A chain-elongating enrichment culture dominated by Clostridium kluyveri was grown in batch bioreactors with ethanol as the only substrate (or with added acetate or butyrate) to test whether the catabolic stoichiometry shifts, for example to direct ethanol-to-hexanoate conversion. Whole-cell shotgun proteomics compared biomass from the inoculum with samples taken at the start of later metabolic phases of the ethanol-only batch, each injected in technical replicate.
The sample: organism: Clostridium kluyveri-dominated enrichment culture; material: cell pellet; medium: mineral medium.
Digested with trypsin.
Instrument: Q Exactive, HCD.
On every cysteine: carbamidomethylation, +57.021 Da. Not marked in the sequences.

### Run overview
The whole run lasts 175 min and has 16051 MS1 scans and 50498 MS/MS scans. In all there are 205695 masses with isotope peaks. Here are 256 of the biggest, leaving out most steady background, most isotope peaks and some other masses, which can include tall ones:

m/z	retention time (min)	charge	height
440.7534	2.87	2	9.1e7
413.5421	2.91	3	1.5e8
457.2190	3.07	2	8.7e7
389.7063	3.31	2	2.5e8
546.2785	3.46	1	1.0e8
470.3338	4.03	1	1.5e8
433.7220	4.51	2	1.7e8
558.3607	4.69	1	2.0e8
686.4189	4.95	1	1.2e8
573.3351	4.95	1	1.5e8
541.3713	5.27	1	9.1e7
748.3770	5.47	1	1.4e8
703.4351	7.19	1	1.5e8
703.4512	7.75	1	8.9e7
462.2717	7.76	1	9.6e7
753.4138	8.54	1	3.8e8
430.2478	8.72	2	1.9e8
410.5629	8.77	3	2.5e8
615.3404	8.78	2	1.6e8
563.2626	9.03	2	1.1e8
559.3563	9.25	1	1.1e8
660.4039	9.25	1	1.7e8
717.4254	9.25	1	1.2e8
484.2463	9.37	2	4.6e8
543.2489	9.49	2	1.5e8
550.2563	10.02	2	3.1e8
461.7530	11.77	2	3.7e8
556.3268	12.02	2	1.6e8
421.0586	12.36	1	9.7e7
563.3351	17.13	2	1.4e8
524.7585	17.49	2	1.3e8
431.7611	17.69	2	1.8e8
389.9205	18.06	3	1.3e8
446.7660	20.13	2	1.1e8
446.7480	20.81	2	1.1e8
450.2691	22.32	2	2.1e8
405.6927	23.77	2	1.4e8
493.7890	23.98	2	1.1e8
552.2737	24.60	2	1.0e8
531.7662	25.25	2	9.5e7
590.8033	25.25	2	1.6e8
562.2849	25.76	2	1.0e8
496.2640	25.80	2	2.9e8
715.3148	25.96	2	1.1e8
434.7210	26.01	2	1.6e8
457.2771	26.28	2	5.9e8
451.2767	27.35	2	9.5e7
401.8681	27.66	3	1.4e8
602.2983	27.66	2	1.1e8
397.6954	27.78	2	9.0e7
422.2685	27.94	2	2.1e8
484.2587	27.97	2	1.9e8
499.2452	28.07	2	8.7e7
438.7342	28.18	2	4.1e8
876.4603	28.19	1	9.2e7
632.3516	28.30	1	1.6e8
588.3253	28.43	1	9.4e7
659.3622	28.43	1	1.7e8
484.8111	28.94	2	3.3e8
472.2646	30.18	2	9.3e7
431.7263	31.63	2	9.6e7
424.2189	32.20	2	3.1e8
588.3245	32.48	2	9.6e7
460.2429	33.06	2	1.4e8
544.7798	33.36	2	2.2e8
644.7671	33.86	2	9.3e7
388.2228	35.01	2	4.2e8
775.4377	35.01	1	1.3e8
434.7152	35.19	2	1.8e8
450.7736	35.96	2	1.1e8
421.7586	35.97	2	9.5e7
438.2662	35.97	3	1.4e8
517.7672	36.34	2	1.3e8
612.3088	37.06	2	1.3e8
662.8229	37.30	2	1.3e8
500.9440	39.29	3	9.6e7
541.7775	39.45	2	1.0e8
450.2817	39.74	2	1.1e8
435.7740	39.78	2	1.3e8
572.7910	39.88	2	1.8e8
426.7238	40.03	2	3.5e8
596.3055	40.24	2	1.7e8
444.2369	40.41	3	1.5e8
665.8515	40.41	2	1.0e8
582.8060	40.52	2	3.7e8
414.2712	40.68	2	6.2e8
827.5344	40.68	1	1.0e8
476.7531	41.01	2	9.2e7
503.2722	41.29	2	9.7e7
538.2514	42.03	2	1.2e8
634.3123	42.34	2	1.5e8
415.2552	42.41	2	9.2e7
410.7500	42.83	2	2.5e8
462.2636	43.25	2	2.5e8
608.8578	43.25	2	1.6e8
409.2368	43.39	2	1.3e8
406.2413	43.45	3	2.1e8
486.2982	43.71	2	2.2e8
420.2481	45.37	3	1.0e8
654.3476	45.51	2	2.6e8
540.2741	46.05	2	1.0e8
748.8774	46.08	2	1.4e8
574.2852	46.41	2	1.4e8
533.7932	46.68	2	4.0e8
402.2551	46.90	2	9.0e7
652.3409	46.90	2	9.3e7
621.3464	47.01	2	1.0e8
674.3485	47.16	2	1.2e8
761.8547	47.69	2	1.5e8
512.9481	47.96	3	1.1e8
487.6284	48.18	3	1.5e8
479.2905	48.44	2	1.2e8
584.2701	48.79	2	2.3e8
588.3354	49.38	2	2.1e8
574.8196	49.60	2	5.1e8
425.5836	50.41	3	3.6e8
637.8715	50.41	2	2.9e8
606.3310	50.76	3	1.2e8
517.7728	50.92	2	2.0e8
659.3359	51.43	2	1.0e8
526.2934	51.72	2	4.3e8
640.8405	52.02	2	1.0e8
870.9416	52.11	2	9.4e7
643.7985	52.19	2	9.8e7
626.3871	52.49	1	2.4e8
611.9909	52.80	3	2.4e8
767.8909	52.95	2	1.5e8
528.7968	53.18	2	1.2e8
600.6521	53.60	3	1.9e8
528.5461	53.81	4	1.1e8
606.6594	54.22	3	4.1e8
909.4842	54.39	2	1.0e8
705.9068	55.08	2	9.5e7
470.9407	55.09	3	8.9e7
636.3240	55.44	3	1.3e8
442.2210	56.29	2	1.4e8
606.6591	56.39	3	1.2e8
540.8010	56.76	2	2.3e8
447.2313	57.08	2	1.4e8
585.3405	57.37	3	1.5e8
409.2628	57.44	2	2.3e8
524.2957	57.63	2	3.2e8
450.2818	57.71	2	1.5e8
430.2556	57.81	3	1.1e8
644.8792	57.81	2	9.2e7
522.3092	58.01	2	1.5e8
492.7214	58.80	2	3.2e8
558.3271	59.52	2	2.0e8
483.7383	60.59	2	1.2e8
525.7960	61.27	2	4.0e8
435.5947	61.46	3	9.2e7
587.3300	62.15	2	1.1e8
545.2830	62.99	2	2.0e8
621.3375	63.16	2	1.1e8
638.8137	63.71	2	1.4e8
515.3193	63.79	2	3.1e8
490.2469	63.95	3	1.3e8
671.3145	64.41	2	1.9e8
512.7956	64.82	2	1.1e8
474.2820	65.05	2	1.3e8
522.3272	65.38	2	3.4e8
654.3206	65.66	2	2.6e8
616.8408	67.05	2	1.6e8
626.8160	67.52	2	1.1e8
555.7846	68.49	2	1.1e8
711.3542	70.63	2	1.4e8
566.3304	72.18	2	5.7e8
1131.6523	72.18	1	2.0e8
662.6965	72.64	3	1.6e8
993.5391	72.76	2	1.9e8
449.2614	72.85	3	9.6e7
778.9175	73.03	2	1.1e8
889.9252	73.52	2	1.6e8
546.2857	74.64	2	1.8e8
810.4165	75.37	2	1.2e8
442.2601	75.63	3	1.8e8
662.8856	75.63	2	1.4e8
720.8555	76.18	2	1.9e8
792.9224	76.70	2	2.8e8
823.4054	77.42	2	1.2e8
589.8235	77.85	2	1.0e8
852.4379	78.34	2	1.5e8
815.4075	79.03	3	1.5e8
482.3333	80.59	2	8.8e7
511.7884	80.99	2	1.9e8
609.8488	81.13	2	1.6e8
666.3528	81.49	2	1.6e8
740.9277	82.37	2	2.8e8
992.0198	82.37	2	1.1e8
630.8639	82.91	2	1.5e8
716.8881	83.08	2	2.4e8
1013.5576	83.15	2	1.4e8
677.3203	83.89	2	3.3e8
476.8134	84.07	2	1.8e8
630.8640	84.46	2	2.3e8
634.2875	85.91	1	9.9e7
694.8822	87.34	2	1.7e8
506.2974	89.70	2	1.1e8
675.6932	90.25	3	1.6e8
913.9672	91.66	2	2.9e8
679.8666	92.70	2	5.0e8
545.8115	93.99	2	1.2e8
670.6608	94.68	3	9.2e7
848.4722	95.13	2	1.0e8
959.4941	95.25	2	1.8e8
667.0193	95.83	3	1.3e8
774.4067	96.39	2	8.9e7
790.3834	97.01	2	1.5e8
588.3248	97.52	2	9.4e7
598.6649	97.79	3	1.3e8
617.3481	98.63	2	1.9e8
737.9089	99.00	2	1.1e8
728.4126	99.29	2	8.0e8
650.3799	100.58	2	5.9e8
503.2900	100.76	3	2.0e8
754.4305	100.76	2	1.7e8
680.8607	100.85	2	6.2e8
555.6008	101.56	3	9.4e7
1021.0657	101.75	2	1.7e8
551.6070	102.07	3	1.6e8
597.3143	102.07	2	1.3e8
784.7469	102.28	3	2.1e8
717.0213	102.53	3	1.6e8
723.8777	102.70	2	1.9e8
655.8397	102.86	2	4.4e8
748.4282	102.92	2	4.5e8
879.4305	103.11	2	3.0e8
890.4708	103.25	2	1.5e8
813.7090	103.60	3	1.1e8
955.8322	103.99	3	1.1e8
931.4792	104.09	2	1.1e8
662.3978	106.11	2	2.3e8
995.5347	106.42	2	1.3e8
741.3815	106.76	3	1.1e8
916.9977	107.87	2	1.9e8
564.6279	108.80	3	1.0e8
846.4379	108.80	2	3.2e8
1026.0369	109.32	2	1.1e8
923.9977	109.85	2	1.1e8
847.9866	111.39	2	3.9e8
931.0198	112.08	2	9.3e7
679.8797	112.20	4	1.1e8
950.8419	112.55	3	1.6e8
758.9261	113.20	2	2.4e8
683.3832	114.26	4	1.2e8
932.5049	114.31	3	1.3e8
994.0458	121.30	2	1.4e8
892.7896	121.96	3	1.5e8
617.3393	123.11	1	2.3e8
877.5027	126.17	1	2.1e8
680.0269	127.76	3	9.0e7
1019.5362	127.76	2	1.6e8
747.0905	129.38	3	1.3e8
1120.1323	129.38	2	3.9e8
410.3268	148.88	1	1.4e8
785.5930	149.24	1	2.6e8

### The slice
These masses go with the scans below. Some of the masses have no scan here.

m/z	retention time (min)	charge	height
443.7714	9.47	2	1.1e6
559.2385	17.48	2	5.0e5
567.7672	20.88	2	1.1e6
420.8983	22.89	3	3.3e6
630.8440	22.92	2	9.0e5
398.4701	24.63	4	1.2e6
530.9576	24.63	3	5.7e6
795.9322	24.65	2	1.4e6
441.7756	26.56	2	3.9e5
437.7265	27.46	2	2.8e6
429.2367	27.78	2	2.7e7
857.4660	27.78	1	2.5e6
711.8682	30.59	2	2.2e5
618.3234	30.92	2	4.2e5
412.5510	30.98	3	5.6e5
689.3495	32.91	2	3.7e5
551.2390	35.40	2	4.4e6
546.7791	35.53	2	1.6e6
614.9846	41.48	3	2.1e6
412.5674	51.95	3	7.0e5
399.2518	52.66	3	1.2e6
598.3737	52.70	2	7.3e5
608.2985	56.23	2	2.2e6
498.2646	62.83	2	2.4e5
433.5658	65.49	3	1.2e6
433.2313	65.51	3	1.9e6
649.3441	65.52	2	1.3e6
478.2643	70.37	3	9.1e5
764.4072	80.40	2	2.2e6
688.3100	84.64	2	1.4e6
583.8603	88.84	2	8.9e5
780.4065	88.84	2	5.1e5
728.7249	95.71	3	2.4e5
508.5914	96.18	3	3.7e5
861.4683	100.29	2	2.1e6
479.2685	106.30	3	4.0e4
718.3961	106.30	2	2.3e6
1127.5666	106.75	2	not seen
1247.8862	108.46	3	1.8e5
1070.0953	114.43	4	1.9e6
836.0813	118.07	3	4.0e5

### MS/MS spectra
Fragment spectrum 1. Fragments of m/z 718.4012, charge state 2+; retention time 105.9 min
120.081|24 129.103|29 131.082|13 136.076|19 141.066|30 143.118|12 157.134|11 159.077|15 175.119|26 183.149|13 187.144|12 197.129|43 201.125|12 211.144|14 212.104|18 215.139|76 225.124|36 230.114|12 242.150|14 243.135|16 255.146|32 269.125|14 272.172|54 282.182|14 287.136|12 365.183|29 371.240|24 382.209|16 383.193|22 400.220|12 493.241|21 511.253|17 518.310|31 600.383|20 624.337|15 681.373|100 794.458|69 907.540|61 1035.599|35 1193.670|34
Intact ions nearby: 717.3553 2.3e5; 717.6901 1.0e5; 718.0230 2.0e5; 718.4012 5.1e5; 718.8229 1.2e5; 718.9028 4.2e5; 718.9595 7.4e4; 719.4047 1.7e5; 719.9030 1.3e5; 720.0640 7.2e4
Ranked matches:
1) ELGTQLIYFVPR 99%
Interpreted peaks: 120.081 [imm. F], 131.082 [int GT-CO], 136.076 [imm. Y], 141.066 [int GT-H2O], 159.077 [int GT], 175.119 [y1], 197.129 [int VP], 212.104 [int TQ-H2O], 215.139 [a2], 225.124 [b2-H2O], 230.114 [int TQ], 242.150 [int QL], 243.135 [b2], 255.146 [y2-NH3], 269.125 [int GTQ-H2O], 272.172 [y2], 287.136 [int GTQ], 371.240 [y3], 383.193 [b4-H2O], 400.220 [int LGTQ], 511.253 [b5-H2O], 518.310 [y4], 624.337 [b6-H2O], 681.373 [y5], 794.458 [y6], 907.540 [y7], 1035.599 [y8], 1193.670 [y10]

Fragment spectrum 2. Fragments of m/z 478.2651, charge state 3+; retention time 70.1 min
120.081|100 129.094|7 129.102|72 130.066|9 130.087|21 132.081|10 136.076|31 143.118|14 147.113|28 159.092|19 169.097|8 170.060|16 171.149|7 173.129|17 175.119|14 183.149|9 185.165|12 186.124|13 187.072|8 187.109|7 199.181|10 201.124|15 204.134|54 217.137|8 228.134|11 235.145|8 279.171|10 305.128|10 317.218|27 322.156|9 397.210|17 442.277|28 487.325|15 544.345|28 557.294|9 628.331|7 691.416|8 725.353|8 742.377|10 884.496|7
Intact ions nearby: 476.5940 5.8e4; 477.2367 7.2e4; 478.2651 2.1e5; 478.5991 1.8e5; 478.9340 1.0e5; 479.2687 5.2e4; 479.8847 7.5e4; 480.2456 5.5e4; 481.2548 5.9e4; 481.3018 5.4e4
Ranked matches:
1) KIGEEANFGGLLGK 99%
Interpreted peaks: 120.081 [imm. F], 129.102 [y1-H2O], 130.087 [y1-NH3], 147.113 [y1], 186.124 [y2-H2O], 187.072 [int GE], 187.109 [y2-NH3], 204.134 [y2], 228.134 [int GGL], 317.218 [y3], 487.325 [y5], 544.345 [y6], 557.294 [b5], 628.331 [b6], 691.416 [y7], 725.353 [b7-NH3], 742.377 [b7]

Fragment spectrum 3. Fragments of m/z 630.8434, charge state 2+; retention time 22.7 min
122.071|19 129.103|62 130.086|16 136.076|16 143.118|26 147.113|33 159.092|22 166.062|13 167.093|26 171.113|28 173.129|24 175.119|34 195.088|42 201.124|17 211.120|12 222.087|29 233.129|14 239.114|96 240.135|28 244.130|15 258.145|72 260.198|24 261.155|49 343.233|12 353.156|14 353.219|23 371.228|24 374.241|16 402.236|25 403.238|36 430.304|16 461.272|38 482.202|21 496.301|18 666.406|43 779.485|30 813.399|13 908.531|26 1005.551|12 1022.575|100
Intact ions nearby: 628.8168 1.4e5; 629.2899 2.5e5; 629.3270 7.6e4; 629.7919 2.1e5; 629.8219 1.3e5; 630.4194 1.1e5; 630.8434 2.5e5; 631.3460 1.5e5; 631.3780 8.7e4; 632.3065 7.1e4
Ranked matches:
1) THNEIGIHAIR 99%
Interpreted peaks: 175.119 [y1], 211.120 [a2], 239.114 [b2], 353.156 [b3], 482.202 [b4], 496.301 [y4], 666.406 [y6], 779.485 [y7], 908.531 [y8], 1005.551 [y9-NH3], 1022.575 [y9]

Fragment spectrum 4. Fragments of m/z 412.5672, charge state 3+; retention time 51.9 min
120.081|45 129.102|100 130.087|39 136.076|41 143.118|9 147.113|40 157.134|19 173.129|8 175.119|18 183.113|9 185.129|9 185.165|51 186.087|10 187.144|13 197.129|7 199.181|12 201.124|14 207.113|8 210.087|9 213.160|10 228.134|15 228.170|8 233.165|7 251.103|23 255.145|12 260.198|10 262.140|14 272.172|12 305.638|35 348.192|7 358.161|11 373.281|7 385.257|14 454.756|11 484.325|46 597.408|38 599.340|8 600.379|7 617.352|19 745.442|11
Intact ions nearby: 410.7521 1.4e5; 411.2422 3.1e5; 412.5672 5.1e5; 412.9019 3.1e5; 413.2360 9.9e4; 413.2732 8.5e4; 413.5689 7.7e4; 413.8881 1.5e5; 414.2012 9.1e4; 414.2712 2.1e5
Ranked matches:
1) VIDYKEDLIK 99%
Interpreted peaks: 129.102 [y1-H2O], 130.087 [y1-NH3], 136.076 [imm. Y], 147.113 [y1], 185.165 [a2], 187.144 [y3++], 213.160 [b2], 260.198 [y2], 358.161 [int EDL], 373.281 [y3], 454.756 [y7++], 599.340 [y5-H2O], 617.352 [y5], 745.442 [y6]

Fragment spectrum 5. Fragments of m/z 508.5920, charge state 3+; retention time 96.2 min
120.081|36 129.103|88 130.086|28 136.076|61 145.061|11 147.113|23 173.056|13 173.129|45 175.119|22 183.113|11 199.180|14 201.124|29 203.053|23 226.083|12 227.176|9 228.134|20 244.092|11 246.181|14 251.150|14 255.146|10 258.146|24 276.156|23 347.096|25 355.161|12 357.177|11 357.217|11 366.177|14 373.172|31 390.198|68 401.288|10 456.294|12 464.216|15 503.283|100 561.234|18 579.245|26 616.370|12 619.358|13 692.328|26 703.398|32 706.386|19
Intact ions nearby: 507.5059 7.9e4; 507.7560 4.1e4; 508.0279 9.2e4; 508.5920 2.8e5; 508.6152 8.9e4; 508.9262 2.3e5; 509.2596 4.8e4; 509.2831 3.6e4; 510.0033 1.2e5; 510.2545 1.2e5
Ranked matches:
1) N(+0.98)GYKDLESIINEK 98%
Interpreted peaks: 129.103 [y1-H2O], 130.086 [y1-NH3], 136.076 [imm. Y], 145.061 [a2], 147.113 [y1], 173.056 [b2], 173.129 [int SI-CO], 183.113 [int SI-H2O], 199.180 [int II-CO], 201.124 [int SI], 226.083 [int NE-H2O], 227.176 [int II], 228.134 [int IN], 244.092 [int NE], 258.146 [y2-H2O], 276.156 [y2], 357.177 [int INE], 373.172 [y3-NH3], 390.198 [y3], 464.216 [b4], 503.283 [y4], 561.234 [b5-H2O], 579.245 [b5], 616.370 [y5], 692.328 [b6], 703.398 [y6]

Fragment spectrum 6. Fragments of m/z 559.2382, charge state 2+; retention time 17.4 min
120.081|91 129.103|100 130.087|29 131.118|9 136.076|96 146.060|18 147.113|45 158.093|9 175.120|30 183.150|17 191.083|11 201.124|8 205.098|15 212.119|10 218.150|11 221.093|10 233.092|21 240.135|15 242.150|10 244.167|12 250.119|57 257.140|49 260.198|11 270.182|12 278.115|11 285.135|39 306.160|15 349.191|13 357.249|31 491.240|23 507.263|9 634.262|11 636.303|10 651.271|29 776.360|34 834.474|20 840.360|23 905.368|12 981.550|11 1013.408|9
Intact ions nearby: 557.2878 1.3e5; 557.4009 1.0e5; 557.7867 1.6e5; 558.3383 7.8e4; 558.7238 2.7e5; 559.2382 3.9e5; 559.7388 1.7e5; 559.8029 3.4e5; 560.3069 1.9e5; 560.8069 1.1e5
Ranked matches:
1) NYGM(+15.99)ESAMAK 99%
Interpreted peaks: 129.103 [y1-H2O], 130.087 [y1-NH3], 136.076 [imm. Y], 147.113 [y1], 201.124 [y2-NH3], 218.150 [y2], 250.119 [a2], 278.115 [b2], 349.191 [y3], 507.263 [y5], 636.303 [y6], 776.360 [y8-CH4SO], 840.360 [y8]

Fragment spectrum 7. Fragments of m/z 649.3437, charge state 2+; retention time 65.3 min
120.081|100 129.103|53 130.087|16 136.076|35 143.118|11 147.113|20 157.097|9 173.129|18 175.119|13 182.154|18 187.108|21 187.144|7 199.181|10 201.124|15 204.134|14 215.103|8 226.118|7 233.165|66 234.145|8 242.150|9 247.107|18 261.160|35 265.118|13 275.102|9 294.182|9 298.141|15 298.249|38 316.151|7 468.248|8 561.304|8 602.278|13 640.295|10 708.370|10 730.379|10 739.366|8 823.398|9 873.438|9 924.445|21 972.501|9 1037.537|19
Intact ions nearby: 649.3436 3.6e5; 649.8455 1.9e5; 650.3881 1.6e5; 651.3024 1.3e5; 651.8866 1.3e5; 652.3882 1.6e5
Ranked matches:
1) FLLTDFNKDGK 99%
Interpreted peaks: 120.081 [imm. F], 129.103 [y1-H2O], 130.087 [y1-NH3], 147.113 [y1], 187.108 [y2-NH3], 204.134 [y2], 233.165 [a2], 261.160 [b2], 561.304 [y5], 708.370 [y6], 823.398 [y7], 924.445 [y8], 1037.537 [y9]

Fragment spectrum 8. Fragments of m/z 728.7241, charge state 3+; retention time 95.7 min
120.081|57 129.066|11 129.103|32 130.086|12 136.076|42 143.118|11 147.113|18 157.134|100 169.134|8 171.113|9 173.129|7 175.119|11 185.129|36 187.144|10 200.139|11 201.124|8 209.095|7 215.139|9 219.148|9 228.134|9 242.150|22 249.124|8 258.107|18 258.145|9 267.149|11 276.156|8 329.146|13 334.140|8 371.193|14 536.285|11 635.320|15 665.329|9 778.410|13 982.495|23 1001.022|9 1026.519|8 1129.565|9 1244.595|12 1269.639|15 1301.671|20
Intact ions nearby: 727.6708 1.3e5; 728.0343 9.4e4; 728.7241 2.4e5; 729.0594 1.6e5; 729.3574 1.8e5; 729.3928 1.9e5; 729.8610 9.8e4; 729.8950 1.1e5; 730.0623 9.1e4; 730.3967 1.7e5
Ranked matches:
1) ALGAEIINTPKEEGMLGAIEK 90%
Interpreted peaks: 129.103 [y1-H2O], 130.086 [y1-NH3], 147.113 [y1], 157.134 [a2], 185.129 [b2], 242.150 [b3], 258.107 [int GAE], 258.145 [y2-H2O], 276.156 [y2], 371.193 [int LGAE], 1301.671 [y12]

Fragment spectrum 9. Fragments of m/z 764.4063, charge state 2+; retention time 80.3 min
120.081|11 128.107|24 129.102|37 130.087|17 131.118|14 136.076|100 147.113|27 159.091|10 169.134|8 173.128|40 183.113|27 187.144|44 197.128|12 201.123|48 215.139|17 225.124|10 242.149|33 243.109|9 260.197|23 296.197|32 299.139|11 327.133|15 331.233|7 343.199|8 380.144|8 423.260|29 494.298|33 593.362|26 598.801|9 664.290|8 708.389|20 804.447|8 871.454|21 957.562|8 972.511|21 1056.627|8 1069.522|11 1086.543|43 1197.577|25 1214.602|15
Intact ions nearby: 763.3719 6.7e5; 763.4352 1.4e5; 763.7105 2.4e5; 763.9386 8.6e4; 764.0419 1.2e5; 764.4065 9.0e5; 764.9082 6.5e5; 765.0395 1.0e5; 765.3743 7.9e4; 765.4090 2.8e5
Ranked matches:
1) VTIQNTYDVAYLK 99%
Interpreted peaks: 129.102 [y1-H2O], 130.087 [y1-NH3], 136.076 [imm. Y], 147.113 [y1], 173.128 [a2], 183.113 [b2-H2O], 187.144 [int TI-CO], 197.128 [int TI-H2O], 201.123 [b2], 215.139 [int TI], 242.149 [int IQ], 243.109 [int QN], 260.197 [y2], 296.197 [b3-H2O], 343.199 [int TIQ], 380.144 [int TYD], 423.260 [y3], 494.298 [y4], 593.362 [y5], 598.801 [y10-H2O++], 708.389 [y6], 871.454 [y7], 972.511 [y8], 1069.522 [y9-NH3], 1086.543 [y9], 1197.577 [y10-NH3], 1214.602 [y10]

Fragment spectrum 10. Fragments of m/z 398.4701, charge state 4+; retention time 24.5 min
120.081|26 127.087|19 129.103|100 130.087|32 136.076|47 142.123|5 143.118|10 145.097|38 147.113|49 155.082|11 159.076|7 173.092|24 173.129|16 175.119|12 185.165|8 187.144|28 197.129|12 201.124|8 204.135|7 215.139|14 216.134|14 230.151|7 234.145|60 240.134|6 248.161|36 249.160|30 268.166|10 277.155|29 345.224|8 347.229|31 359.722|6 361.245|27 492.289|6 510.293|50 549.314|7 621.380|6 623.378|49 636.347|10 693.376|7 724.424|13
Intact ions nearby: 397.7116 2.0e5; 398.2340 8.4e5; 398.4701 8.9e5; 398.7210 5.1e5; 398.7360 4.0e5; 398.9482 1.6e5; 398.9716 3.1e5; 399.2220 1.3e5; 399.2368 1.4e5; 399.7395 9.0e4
Ranked matches:
1) KLSKEEAEDTVITK 60%
Interpreted peaks: 129.103 [y1-H2O], 130.087 [y1-NH3], 147.113 [y1], 230.151 [y2-H2O], 248.161 [y2], 361.245 [y3]

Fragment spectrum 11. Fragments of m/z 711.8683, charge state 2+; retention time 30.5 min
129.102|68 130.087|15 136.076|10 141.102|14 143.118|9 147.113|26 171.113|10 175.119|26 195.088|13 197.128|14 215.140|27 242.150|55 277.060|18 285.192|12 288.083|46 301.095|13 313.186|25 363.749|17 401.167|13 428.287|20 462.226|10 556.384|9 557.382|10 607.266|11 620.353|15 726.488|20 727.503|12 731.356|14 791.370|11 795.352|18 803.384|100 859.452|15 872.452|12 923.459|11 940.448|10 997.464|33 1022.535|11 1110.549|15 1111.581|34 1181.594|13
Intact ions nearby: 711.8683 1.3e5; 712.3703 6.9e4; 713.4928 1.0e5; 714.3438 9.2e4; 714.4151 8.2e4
Ranked matches:
1) GAIALGHPVGCSGAR 99%
Interpreted peaks: 175.119 [y1], 242.150 [b3], 285.192 [a4], 313.186 [b4], 607.266 [y6], 620.353 [b7], 803.384 [y8], 940.448 [y9], 997.464 [y10], 1110.549 [y11], 1181.594 [y12]

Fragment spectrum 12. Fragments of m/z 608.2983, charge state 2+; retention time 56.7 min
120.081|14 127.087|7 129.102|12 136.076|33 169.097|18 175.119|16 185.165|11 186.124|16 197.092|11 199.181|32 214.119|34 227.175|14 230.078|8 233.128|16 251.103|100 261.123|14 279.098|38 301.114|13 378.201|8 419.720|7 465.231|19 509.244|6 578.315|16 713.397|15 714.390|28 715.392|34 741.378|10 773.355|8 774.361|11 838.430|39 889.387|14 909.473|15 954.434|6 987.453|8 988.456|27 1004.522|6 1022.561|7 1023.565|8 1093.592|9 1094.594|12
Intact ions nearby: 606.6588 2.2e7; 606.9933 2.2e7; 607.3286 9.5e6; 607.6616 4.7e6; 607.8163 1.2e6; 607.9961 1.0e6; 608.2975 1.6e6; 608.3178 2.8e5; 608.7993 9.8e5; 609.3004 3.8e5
Ranked matches:
1) DYVPYISSGSK 99%
Interpreted peaks: 129.102 [y1-H2O], 136.076 [imm. Y], 251.103 [a2], 279.098 [b2], 378.201 [y4], 419.720 [y8++], 465.231 [y5], 578.315 [y6], 741.378 [y7], 838.430 [y8]

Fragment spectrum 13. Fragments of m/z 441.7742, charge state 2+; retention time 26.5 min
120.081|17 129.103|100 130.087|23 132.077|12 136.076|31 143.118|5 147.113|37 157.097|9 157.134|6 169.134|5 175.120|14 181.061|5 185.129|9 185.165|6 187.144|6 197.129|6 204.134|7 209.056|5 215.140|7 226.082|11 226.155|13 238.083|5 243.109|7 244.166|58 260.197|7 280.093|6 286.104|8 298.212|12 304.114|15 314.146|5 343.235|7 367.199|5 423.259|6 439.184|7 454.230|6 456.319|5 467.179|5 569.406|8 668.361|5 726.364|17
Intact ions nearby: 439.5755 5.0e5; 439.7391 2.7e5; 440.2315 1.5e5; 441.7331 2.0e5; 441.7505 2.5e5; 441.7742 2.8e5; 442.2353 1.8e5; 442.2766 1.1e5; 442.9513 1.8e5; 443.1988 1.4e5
Ranked matches:
1) NQAILVPK 99%
Interpreted peaks: 129.103 [y1-H2O], 130.087 [y1-NH3], 147.113 [y1], 226.082 [b2-NH3], 226.155 [y2-H2O], 243.109 [b2], 244.166 [y2], 298.212 [int AIL], 314.146 [b3], 343.235 [y3], 456.319 [y4], 569.406 [y5]

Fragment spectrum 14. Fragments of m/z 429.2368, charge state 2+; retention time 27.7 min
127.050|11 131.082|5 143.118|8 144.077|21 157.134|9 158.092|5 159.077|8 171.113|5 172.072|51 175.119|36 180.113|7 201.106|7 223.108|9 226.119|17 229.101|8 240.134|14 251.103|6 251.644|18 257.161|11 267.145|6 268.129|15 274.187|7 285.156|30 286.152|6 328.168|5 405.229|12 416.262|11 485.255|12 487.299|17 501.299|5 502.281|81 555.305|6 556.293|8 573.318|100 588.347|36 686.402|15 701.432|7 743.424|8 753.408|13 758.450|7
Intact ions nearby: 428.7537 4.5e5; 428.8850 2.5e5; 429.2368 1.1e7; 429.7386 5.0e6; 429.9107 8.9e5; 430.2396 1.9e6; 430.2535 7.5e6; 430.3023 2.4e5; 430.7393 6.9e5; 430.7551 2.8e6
Ranked matches:
1) NGIAPMVR 99%
Interpreted peaks: 143.118 [int GI-CO], 144.077 [a2], 158.092 [y1-NH3], 171.113 [int GI], 172.072 [b2], 175.119 [y1], 201.106 [int PM-CO], 229.101 [int PM], 251.644 [y4++], 257.161 [a3], 267.145 [b3-H2O], 268.129 [b3-NH3], 274.187 [y2], 285.156 [b3], 328.168 [int PMV], 405.229 [y3], 485.255 [y4-NH3], 502.281 [y4], 556.293 [y5-NH3], 573.318 [y5], 686.402 [y6], 743.424 [y7]

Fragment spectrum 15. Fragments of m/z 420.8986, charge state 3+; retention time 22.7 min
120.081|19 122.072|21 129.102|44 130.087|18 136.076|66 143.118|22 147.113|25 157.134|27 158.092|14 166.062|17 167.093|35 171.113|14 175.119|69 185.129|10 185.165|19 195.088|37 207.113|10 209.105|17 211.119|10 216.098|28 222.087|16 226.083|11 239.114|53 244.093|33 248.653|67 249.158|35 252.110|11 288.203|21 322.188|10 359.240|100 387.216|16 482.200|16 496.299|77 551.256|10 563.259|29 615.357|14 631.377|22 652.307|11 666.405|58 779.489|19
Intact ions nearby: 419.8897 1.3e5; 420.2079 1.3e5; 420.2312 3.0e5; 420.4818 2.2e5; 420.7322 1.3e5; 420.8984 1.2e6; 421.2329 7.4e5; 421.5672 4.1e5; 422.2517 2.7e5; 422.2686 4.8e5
Same neutral mass as scan 3, at another charge and at about the same time. Recurring here: scan 3's b2, b4, y1, y4, y6 and y7.
Ranked matches:
1) THNEIGIHAIR 99%
Interpreted peaks: 143.118 [int IG-CO], 157.134 [int AI-CO], 158.092 [y1-NH3], 171.113 [int IG], 175.119 [y1], 185.129 [int AI], 209.105 [int HA], 211.119 [a2], 216.098 [int NE-CO], 226.083 [int NE-H2O], 239.114 [b2], 244.093 [int NE], 248.653 [y4++], 252.110 [int HN], 288.203 [y2], 322.188 [int IHA], 359.240 [y3], 387.216 [y10+++], 482.200 [b4], 496.299 [y4], 652.307 [b6], 666.405 [y6], 779.489 [y7]

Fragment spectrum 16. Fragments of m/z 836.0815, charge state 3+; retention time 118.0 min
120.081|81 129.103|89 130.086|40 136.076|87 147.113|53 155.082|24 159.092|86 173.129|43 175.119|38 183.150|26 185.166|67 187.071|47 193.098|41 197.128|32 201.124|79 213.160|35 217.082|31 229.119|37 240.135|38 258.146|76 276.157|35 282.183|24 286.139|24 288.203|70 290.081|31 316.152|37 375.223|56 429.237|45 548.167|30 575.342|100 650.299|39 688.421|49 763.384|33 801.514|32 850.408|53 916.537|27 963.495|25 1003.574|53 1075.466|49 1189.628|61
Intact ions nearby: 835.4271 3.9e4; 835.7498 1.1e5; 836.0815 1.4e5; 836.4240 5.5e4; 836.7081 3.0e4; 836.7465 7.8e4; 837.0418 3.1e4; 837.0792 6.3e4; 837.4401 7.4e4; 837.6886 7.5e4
Ranked matches:
1) VLSEVCEEEIQGESDLISIVEK isolated at M+1 99%
Interpreted peaks: 129.103 [y1-H2O], 130.086 [y1-NH3], 147.113 [y1], 173.129 [int LS-CO], 185.166 [a2], 187.071 [int GE], 201.124 [int LS], 213.160 [b2], 217.082 [int SE], 229.119 [int EV], 258.146 [y2-H2O], 276.157 [y2], 282.183 [b3-H2O], 290.081 [int CE], 316.152 [int SEV], 375.223 [y3], 429.237 [b4], 548.167 [int CEEE], 575.342 [y5], 688.421 [y6], 801.514 [y7], 916.537 [y8], 1003.574 [y9], 1075.466 [b9], 1189.628 [y11]

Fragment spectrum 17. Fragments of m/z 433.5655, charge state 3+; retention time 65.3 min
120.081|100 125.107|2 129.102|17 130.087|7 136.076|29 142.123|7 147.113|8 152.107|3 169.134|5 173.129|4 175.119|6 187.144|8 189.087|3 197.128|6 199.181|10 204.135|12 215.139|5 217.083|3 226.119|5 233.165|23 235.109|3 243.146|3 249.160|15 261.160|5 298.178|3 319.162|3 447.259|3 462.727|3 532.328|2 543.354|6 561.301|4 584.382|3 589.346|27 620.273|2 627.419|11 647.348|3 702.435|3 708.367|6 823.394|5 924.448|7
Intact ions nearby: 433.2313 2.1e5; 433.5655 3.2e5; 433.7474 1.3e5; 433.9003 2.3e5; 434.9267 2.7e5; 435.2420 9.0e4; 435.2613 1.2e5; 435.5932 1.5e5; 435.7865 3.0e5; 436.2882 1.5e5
Ranked matches:
1) FLLTDFNKDGK isolated at M+1 99%
Interpreted peaks: 120.081 [imm. F], 129.102 [y1-H2O], 130.087 [y1-NH3], 147.113 [y1], 187.144 [int LT-CO], 189.087 [int TD-CO], 197.128 [int LT-H2O], 204.135 [y2], 215.139 [int LT], 217.083 [int TD], 233.165 [a2], 243.146 [b2-H2O], 261.160 [b2], 319.162 [y3], 447.259 [y4], 462.727 [y8++], 561.301 [y5], 708.367 [y6], 823.394 [y7], 924.448 [y8]

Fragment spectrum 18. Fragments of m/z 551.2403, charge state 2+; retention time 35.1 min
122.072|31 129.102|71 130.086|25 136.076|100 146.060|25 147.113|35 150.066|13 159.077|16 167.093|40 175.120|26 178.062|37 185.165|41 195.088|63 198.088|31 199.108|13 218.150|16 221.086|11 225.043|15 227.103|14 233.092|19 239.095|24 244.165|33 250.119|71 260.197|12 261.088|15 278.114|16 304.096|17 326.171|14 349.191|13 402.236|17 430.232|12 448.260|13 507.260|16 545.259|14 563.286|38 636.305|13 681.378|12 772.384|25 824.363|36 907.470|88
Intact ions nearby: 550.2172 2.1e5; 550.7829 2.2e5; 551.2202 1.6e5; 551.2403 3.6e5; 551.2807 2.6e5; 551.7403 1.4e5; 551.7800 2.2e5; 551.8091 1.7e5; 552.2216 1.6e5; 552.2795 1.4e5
Relative to scan 6, the neutral mass is about 16.00 Da lighter. Recurring here: that scan's b2, y1, y2, y3, y5 and y6. Shifted by that mass: that scan's y8 to 824.363.
Ranked matches:
1) NYGMESAMAK 99%
Interpreted peaks: 129.102 [y1-H2O], 130.086 [y1-NH3], 136.076 [imm. Y], 147.113 [y1], 218.150 [y2], 250.119 [a2], 261.088 [b2-NH3], 278.114 [b2], 349.191 [y3], 507.260 [y5], 636.305 [y6], 824.363 [y8]

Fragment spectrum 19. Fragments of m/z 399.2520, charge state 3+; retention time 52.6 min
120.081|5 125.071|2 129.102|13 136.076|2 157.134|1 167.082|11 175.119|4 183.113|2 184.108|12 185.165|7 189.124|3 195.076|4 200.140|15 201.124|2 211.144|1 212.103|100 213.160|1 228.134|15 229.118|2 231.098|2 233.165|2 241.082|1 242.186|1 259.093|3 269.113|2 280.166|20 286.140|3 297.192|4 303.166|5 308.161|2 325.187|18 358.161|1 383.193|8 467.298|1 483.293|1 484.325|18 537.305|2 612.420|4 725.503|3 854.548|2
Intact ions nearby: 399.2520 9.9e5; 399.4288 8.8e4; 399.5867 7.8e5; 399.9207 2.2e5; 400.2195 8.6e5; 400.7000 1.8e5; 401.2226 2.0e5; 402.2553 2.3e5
Ranked matches:
1) LVEELKPLVR 90%
Interpreted peaks: 175.119 [y1], 185.165 [a2], 213.160 [b2], 467.298 [y4-NH3], 483.293 [y8-H2O++], 484.325 [y4], 612.420 [y5], 725.503 [y6], 854.548 [y7]

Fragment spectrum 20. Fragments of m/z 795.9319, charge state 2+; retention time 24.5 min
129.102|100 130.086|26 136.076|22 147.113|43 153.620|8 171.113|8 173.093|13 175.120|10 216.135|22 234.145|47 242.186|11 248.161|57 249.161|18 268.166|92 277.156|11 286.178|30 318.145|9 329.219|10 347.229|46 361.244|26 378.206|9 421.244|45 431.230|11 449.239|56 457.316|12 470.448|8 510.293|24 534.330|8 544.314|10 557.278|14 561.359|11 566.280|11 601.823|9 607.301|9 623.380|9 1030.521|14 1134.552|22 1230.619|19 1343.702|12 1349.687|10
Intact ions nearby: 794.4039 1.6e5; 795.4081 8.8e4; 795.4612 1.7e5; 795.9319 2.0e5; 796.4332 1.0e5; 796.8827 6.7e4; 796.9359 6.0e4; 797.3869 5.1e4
Ranked matches:
1) KLSKEEAEDTVITK 99%
Interpreted peaks: 129.102 [y1-H2O], 130.086 [y1-NH3], 147.113 [y1], 242.186 [b2], 248.161 [y2], 329.219 [b3], 361.244 [y3], 449.239 [b8-H2O++], 457.316 [b4], 557.278 [b10-H2O++], 561.359 [y5], 566.280 [b10++], 607.301 [b11-NH3++], 1134.552 [y10], 1230.619 [b11], 1343.702 [b12], 1349.687 [y12]

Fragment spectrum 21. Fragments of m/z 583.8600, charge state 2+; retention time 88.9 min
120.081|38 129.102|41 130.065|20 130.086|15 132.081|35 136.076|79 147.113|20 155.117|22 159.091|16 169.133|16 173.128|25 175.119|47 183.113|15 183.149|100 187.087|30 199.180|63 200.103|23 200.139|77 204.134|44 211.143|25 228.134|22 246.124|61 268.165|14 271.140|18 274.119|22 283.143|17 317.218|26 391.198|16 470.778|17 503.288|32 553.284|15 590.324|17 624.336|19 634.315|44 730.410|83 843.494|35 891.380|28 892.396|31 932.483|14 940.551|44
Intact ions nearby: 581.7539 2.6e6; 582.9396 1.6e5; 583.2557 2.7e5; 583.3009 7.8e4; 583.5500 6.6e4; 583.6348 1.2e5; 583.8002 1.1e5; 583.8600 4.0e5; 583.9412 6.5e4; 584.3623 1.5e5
Ranked matches:
1) IIPLGGLGEIGK 99%
Interpreted peaks: 129.102 [y1-H2O], 130.086 [y1-NH3], 147.113 [y1], 199.180 [a2], 204.134 [y2], 228.134 [int LGG], 268.165 [int PLG], 317.218 [y3], 470.778 [y10++], 503.288 [y5], 730.410 [y8], 843.494 [y9], 940.551 [y10]

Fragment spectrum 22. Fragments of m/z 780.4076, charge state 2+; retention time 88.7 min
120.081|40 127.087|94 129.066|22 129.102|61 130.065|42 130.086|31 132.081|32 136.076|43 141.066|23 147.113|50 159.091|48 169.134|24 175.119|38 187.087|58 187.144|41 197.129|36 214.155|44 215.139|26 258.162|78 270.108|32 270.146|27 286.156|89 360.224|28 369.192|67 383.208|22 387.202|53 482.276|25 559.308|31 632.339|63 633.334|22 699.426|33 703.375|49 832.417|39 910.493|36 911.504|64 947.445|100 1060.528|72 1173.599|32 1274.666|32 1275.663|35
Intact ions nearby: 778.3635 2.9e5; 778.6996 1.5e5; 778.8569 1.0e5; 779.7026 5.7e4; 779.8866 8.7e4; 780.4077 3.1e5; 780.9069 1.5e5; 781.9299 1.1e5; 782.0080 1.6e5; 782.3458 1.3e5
Ranked matches: no confident match

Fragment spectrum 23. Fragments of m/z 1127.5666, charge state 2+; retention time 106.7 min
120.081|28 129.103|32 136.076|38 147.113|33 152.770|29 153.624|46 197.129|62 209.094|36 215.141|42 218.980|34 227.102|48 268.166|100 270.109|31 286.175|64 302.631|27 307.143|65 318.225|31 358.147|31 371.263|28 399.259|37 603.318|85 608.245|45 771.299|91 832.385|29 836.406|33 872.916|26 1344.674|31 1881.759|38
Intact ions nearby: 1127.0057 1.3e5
Ranked matches:
1) LTAILTNLQNTAQVYADDCK isolated at M+2 85%
Interpreted peaks: 129.103 [y1-H2O], 136.076 [imm. Y], 147.113 [y1], 197.129 [b2-H2O], 215.141 [b2], 268.166 [b3-H2O], 286.175 [b3], 307.143 [y2], 371.263 [a4], 399.259 [b4], 608.245 [y5], 771.299 [y6]

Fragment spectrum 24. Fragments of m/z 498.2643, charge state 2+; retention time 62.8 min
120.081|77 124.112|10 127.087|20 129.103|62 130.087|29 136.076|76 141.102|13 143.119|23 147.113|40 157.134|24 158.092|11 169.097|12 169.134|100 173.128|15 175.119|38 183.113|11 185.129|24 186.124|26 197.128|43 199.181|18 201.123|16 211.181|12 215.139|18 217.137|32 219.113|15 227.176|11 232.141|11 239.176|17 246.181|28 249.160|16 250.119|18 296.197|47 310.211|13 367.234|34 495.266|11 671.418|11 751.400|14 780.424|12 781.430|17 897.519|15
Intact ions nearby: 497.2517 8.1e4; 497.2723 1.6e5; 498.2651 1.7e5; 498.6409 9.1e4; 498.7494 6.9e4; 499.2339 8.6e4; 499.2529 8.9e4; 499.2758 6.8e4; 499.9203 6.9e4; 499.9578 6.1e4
Ranked matches:
1) LMNYLDVK 70%
Interpreted peaks: 129.103 [y1-H2O], 130.087 [y1-NH3], 136.076 [imm. Y], 147.113 [y1], 217.137 [a2], 246.181 [y2], 751.400 [y6]

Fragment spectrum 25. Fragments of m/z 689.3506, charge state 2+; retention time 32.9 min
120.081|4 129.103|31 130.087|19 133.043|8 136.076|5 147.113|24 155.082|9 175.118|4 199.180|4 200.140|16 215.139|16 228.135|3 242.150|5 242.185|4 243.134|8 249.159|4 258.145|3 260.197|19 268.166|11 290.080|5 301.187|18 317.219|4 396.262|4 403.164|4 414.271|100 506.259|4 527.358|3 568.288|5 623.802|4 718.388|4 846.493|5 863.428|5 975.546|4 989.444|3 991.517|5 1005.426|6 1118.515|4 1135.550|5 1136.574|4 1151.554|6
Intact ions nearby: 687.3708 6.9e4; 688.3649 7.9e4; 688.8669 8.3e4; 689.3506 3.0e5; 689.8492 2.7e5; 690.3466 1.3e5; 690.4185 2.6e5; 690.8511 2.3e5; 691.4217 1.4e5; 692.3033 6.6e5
Ranked matches:
1) LECEKESEILK 99%
Interpreted peaks: 129.103 [y1-H2O], 130.087 [y1-NH3], 133.043 [imm. C(cam)], 147.113 [y1], 215.139 [a2], 242.185 [y2-H2O], 243.134 [b2], 260.197 [y2], 403.164 [b3], 568.288 [y9++], 623.802 [y10-H2O++], 846.493 [y7], 975.546 [y8], 1005.426 [b8], 1118.515 [b9]

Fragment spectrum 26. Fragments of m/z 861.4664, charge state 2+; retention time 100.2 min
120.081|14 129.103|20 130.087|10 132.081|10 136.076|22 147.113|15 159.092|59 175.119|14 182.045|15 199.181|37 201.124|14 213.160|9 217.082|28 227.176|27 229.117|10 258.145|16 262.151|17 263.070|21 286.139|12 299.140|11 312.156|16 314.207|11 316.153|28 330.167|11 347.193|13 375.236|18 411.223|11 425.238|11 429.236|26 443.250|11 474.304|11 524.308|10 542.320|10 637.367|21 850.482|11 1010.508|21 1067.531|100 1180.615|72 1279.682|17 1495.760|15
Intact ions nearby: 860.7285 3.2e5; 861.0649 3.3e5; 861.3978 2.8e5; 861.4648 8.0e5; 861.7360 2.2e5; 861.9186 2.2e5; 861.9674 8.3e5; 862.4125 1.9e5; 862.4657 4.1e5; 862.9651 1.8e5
Ranked matches:
1) ILSEVLGCNVYVISR 99%
Interpreted peaks: 136.076 [imm. Y], 175.119 [y1], 199.181 [a2], 201.124 [int LS], 213.160 [int VL], 217.082 [int SE], 227.176 [b2], 229.117 [int EV], 262.151 [y2], 312.156 [int LSE-H2O], 314.207 [b3], 316.153 [int SEV], 330.167 [int LSE], 375.236 [y3], 425.238 [b4-H2O], 429.236 [int LSEV], 443.250 [b4], 474.304 [y4], 524.308 [b5-H2O], 542.320 [b5], 637.367 [y5], 850.482 [y7], 1010.508 [y8], 1067.531 [y9], 1180.615 [y10], 1279.682 [y11], 1495.760 [y13]

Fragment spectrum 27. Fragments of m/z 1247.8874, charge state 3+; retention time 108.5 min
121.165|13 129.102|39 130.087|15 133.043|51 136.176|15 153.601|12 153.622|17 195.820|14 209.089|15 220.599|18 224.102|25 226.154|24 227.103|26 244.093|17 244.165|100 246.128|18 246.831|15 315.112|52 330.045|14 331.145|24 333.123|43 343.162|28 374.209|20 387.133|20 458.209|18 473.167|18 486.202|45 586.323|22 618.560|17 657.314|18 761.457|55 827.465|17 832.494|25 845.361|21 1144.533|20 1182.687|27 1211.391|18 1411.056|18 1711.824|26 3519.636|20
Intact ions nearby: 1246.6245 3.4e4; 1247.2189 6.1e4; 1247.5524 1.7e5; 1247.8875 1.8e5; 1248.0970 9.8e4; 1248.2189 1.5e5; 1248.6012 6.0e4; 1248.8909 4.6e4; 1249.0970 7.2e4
Ranked matches:
1) ATCISCGLCPEVCPDVFDMDDDGKAVAAVNEVPK isolated at M+2 60%
Interpreted peaks: 129.102 [y1-H2O], 130.087 [y1-NH3], 133.043 [imm. C(cam)], 226.154 [y2-H2O], 244.165 [y2], 315.112 [b3-H2O], 331.145 [int CGL], 333.123 [b3], 343.162 [int VNE], 387.133 [int CPE], 486.202 [int CPEV], 586.323 [y5], 827.465 [y8], 845.361 [b8-H2O], 1182.687 [y12]

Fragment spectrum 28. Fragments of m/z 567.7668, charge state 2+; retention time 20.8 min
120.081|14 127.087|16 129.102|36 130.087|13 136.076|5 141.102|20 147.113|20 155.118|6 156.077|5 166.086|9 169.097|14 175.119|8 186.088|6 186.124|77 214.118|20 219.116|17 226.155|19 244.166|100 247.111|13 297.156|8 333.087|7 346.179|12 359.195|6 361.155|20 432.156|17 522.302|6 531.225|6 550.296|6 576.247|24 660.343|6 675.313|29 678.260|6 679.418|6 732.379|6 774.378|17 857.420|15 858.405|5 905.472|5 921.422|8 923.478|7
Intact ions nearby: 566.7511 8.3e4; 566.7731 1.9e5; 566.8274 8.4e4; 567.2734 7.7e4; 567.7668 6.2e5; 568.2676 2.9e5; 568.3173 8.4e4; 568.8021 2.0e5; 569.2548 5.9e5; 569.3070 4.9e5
Ranked matches:
1) NVM(+15.99)VVGCDPK 99%
Interpreted peaks: 129.102 [y1-H2O], 130.087 [y1-NH3], 147.113 [y1], 186.124 [a2], 214.118 [b2], 219.116 [int VM(+15.99)-CO], 226.155 [y2-H2O], 244.166 [y2], 247.111 [int VM(+15.99)], 297.156 [b3-CH4SO], 333.087 [int GCD], 346.179 [int VM(+15.99)V], 359.195 [y3], 361.155 [b3], 432.156 [int VGCD], 576.247 [y5], 675.313 [y6], 774.378 [y7], 857.420 [y8-CH4SO], 921.422 [y8]

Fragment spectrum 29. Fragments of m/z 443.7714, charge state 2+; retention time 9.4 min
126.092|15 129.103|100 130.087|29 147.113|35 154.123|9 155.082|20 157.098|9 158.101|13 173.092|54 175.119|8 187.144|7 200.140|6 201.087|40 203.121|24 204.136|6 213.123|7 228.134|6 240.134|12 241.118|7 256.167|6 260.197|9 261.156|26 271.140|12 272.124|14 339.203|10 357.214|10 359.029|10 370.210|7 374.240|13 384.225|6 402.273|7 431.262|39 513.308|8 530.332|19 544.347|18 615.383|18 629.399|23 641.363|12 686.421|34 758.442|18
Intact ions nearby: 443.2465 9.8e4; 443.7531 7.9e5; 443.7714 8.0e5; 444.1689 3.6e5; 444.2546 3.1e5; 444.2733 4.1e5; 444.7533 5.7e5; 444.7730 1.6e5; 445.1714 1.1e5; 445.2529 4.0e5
Ranked matches:
1) KDIGVNLK 99%
Interpreted peaks: 129.103 [y1-H2O], 130.087 [y1-NH3], 147.113 [y1], 260.197 [y2], 271.140 [int GVN], 339.203 [b3-H2O], 357.214 [b3], 374.240 [y3], 384.225 [int IGVN], 513.308 [b5], 530.332 [y5], 758.442 [y7]

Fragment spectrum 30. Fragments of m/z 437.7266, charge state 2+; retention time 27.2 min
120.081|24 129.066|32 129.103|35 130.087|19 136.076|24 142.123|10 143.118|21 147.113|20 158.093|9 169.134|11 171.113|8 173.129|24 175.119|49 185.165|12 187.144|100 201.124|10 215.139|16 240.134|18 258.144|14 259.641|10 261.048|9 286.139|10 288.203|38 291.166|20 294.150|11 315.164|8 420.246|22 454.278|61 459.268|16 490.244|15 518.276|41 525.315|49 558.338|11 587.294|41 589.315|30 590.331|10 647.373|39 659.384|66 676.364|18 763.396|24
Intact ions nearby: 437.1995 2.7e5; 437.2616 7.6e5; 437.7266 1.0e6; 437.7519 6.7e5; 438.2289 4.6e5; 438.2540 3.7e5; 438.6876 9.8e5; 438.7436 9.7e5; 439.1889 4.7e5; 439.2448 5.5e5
Ranked matches:
1) N(+0.98)GIAPM(+15.99)VR 40%
Interpreted peaks: 158.093 [y1-NH3], 175.119 [y1], 258.144 [a3], 259.641 [y4++], 286.139 [b3], 454.278 [y4-CH4SO], 518.276 [y4], 525.315 [y5-CH4SO], 589.315 [y5]

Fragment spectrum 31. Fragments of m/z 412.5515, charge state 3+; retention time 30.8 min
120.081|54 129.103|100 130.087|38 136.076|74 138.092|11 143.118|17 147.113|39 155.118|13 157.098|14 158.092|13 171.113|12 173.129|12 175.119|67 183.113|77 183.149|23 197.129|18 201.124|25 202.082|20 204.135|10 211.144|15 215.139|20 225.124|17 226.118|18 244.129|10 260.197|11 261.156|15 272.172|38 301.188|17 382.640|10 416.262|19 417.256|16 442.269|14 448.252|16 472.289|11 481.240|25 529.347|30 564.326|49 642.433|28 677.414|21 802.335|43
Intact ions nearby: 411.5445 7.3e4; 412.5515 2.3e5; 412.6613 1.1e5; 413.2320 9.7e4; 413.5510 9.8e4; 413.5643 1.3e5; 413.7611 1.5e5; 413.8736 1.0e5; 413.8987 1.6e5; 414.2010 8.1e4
Ranked matches:
1) EVSNEIFNKR 90%
Interpreted peaks: 120.081 [imm. F], 158.092 [y1-NH3], 175.119 [y1], 201.124 [a2], 417.256 [y3], 564.326 [y4], 677.414 [y5]

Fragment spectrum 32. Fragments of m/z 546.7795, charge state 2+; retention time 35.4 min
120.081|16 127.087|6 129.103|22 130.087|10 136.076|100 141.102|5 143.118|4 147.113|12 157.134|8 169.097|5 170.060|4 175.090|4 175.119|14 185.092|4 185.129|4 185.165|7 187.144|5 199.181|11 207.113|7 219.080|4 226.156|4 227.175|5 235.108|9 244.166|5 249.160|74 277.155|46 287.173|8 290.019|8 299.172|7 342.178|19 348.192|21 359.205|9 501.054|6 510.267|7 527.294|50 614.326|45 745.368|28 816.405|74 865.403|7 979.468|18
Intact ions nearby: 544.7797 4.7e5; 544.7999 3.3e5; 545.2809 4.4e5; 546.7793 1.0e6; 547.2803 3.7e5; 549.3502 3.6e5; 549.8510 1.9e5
Ranked matches:
1) IYAMSPAPSR 99%
Interpreted peaks: 136.076 [imm. Y], 141.102 [int PA-CO], 169.097 [int PA], 175.119 [y1], 185.092 [int SP], 207.113 [int YA-CO], 219.080 [int MS], 235.108 [int YA], 249.160 [a2], 277.155 [b2], 342.178 [y3-NH3], 348.192 [b3], 359.205 [y3], 510.267 [y5-NH3], 527.294 [y5], 614.326 [y6], 745.368 [y7], 816.405 [y8], 979.468 [y9]

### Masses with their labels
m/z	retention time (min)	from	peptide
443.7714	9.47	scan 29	KDIGVNLK
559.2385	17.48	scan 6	NYGM(+15.99)ESAMAK
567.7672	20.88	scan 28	NVM(+15.99)VVGCDPK
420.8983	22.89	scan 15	THNEIGIHAIR
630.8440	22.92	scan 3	THNEIGIHAIR
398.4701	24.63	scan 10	KLSKEEAEDTVITK (uncertain)
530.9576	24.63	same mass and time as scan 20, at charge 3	KLSKEEAEDTVITK
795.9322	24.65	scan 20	KLSKEEAEDTVITK
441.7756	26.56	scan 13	NQAILVPK
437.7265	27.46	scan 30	N(+0.98)GIAPM(+15.99)VR (only a guess)
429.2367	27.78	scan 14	NGIAPMVR
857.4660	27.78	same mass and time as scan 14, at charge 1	NGIAPMVR
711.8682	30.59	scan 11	GAIALGHPVGCSGAR
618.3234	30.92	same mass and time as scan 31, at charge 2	EVSNEIFNKR
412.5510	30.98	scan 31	EVSNEIFNKR
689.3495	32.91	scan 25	LECEKESEILK
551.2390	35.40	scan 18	NYGMESAMAK
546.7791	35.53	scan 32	IYAMSPAPSR
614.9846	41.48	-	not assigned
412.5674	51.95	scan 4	VIDYKEDLIK
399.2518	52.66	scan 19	LVEELKPLVR
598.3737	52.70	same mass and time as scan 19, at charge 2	LVEELKPLVR
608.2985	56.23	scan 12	DYVPYISSGSK
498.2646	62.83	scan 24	LMNYLDVK (uncertain)
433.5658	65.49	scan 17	FLLTDFNKDGK isolated at M+1
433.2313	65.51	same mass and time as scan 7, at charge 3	FLLTDFNKDGK
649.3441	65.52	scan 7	FLLTDFNKDGK
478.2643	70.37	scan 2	KIGEEANFGGLLGK
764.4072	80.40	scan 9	VTIQNTYDVAYLK
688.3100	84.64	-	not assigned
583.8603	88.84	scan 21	IIPLGGLGEIGK
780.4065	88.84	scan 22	not assigned
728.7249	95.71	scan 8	ALGAEIINTPKEEGMLGAIEK
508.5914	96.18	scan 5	N(+0.98)GYKDLESIINEK
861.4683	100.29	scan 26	ILSEVLGCNVYVISR
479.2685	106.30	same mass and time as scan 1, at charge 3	ELGTQLIYFVPR
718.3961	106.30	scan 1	ELGTQLIYFVPR
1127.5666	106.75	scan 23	LTAILTNLQNTAQVYADDCK isolated at M+2
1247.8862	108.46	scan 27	ATCISCGLCPEVCPDVFDMDDDGKAVAAVNEVPK isolated at M+2 (uncertain)
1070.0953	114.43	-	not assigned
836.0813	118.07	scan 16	VLSEVCEEEIQGESDLISIVEK isolated at M+1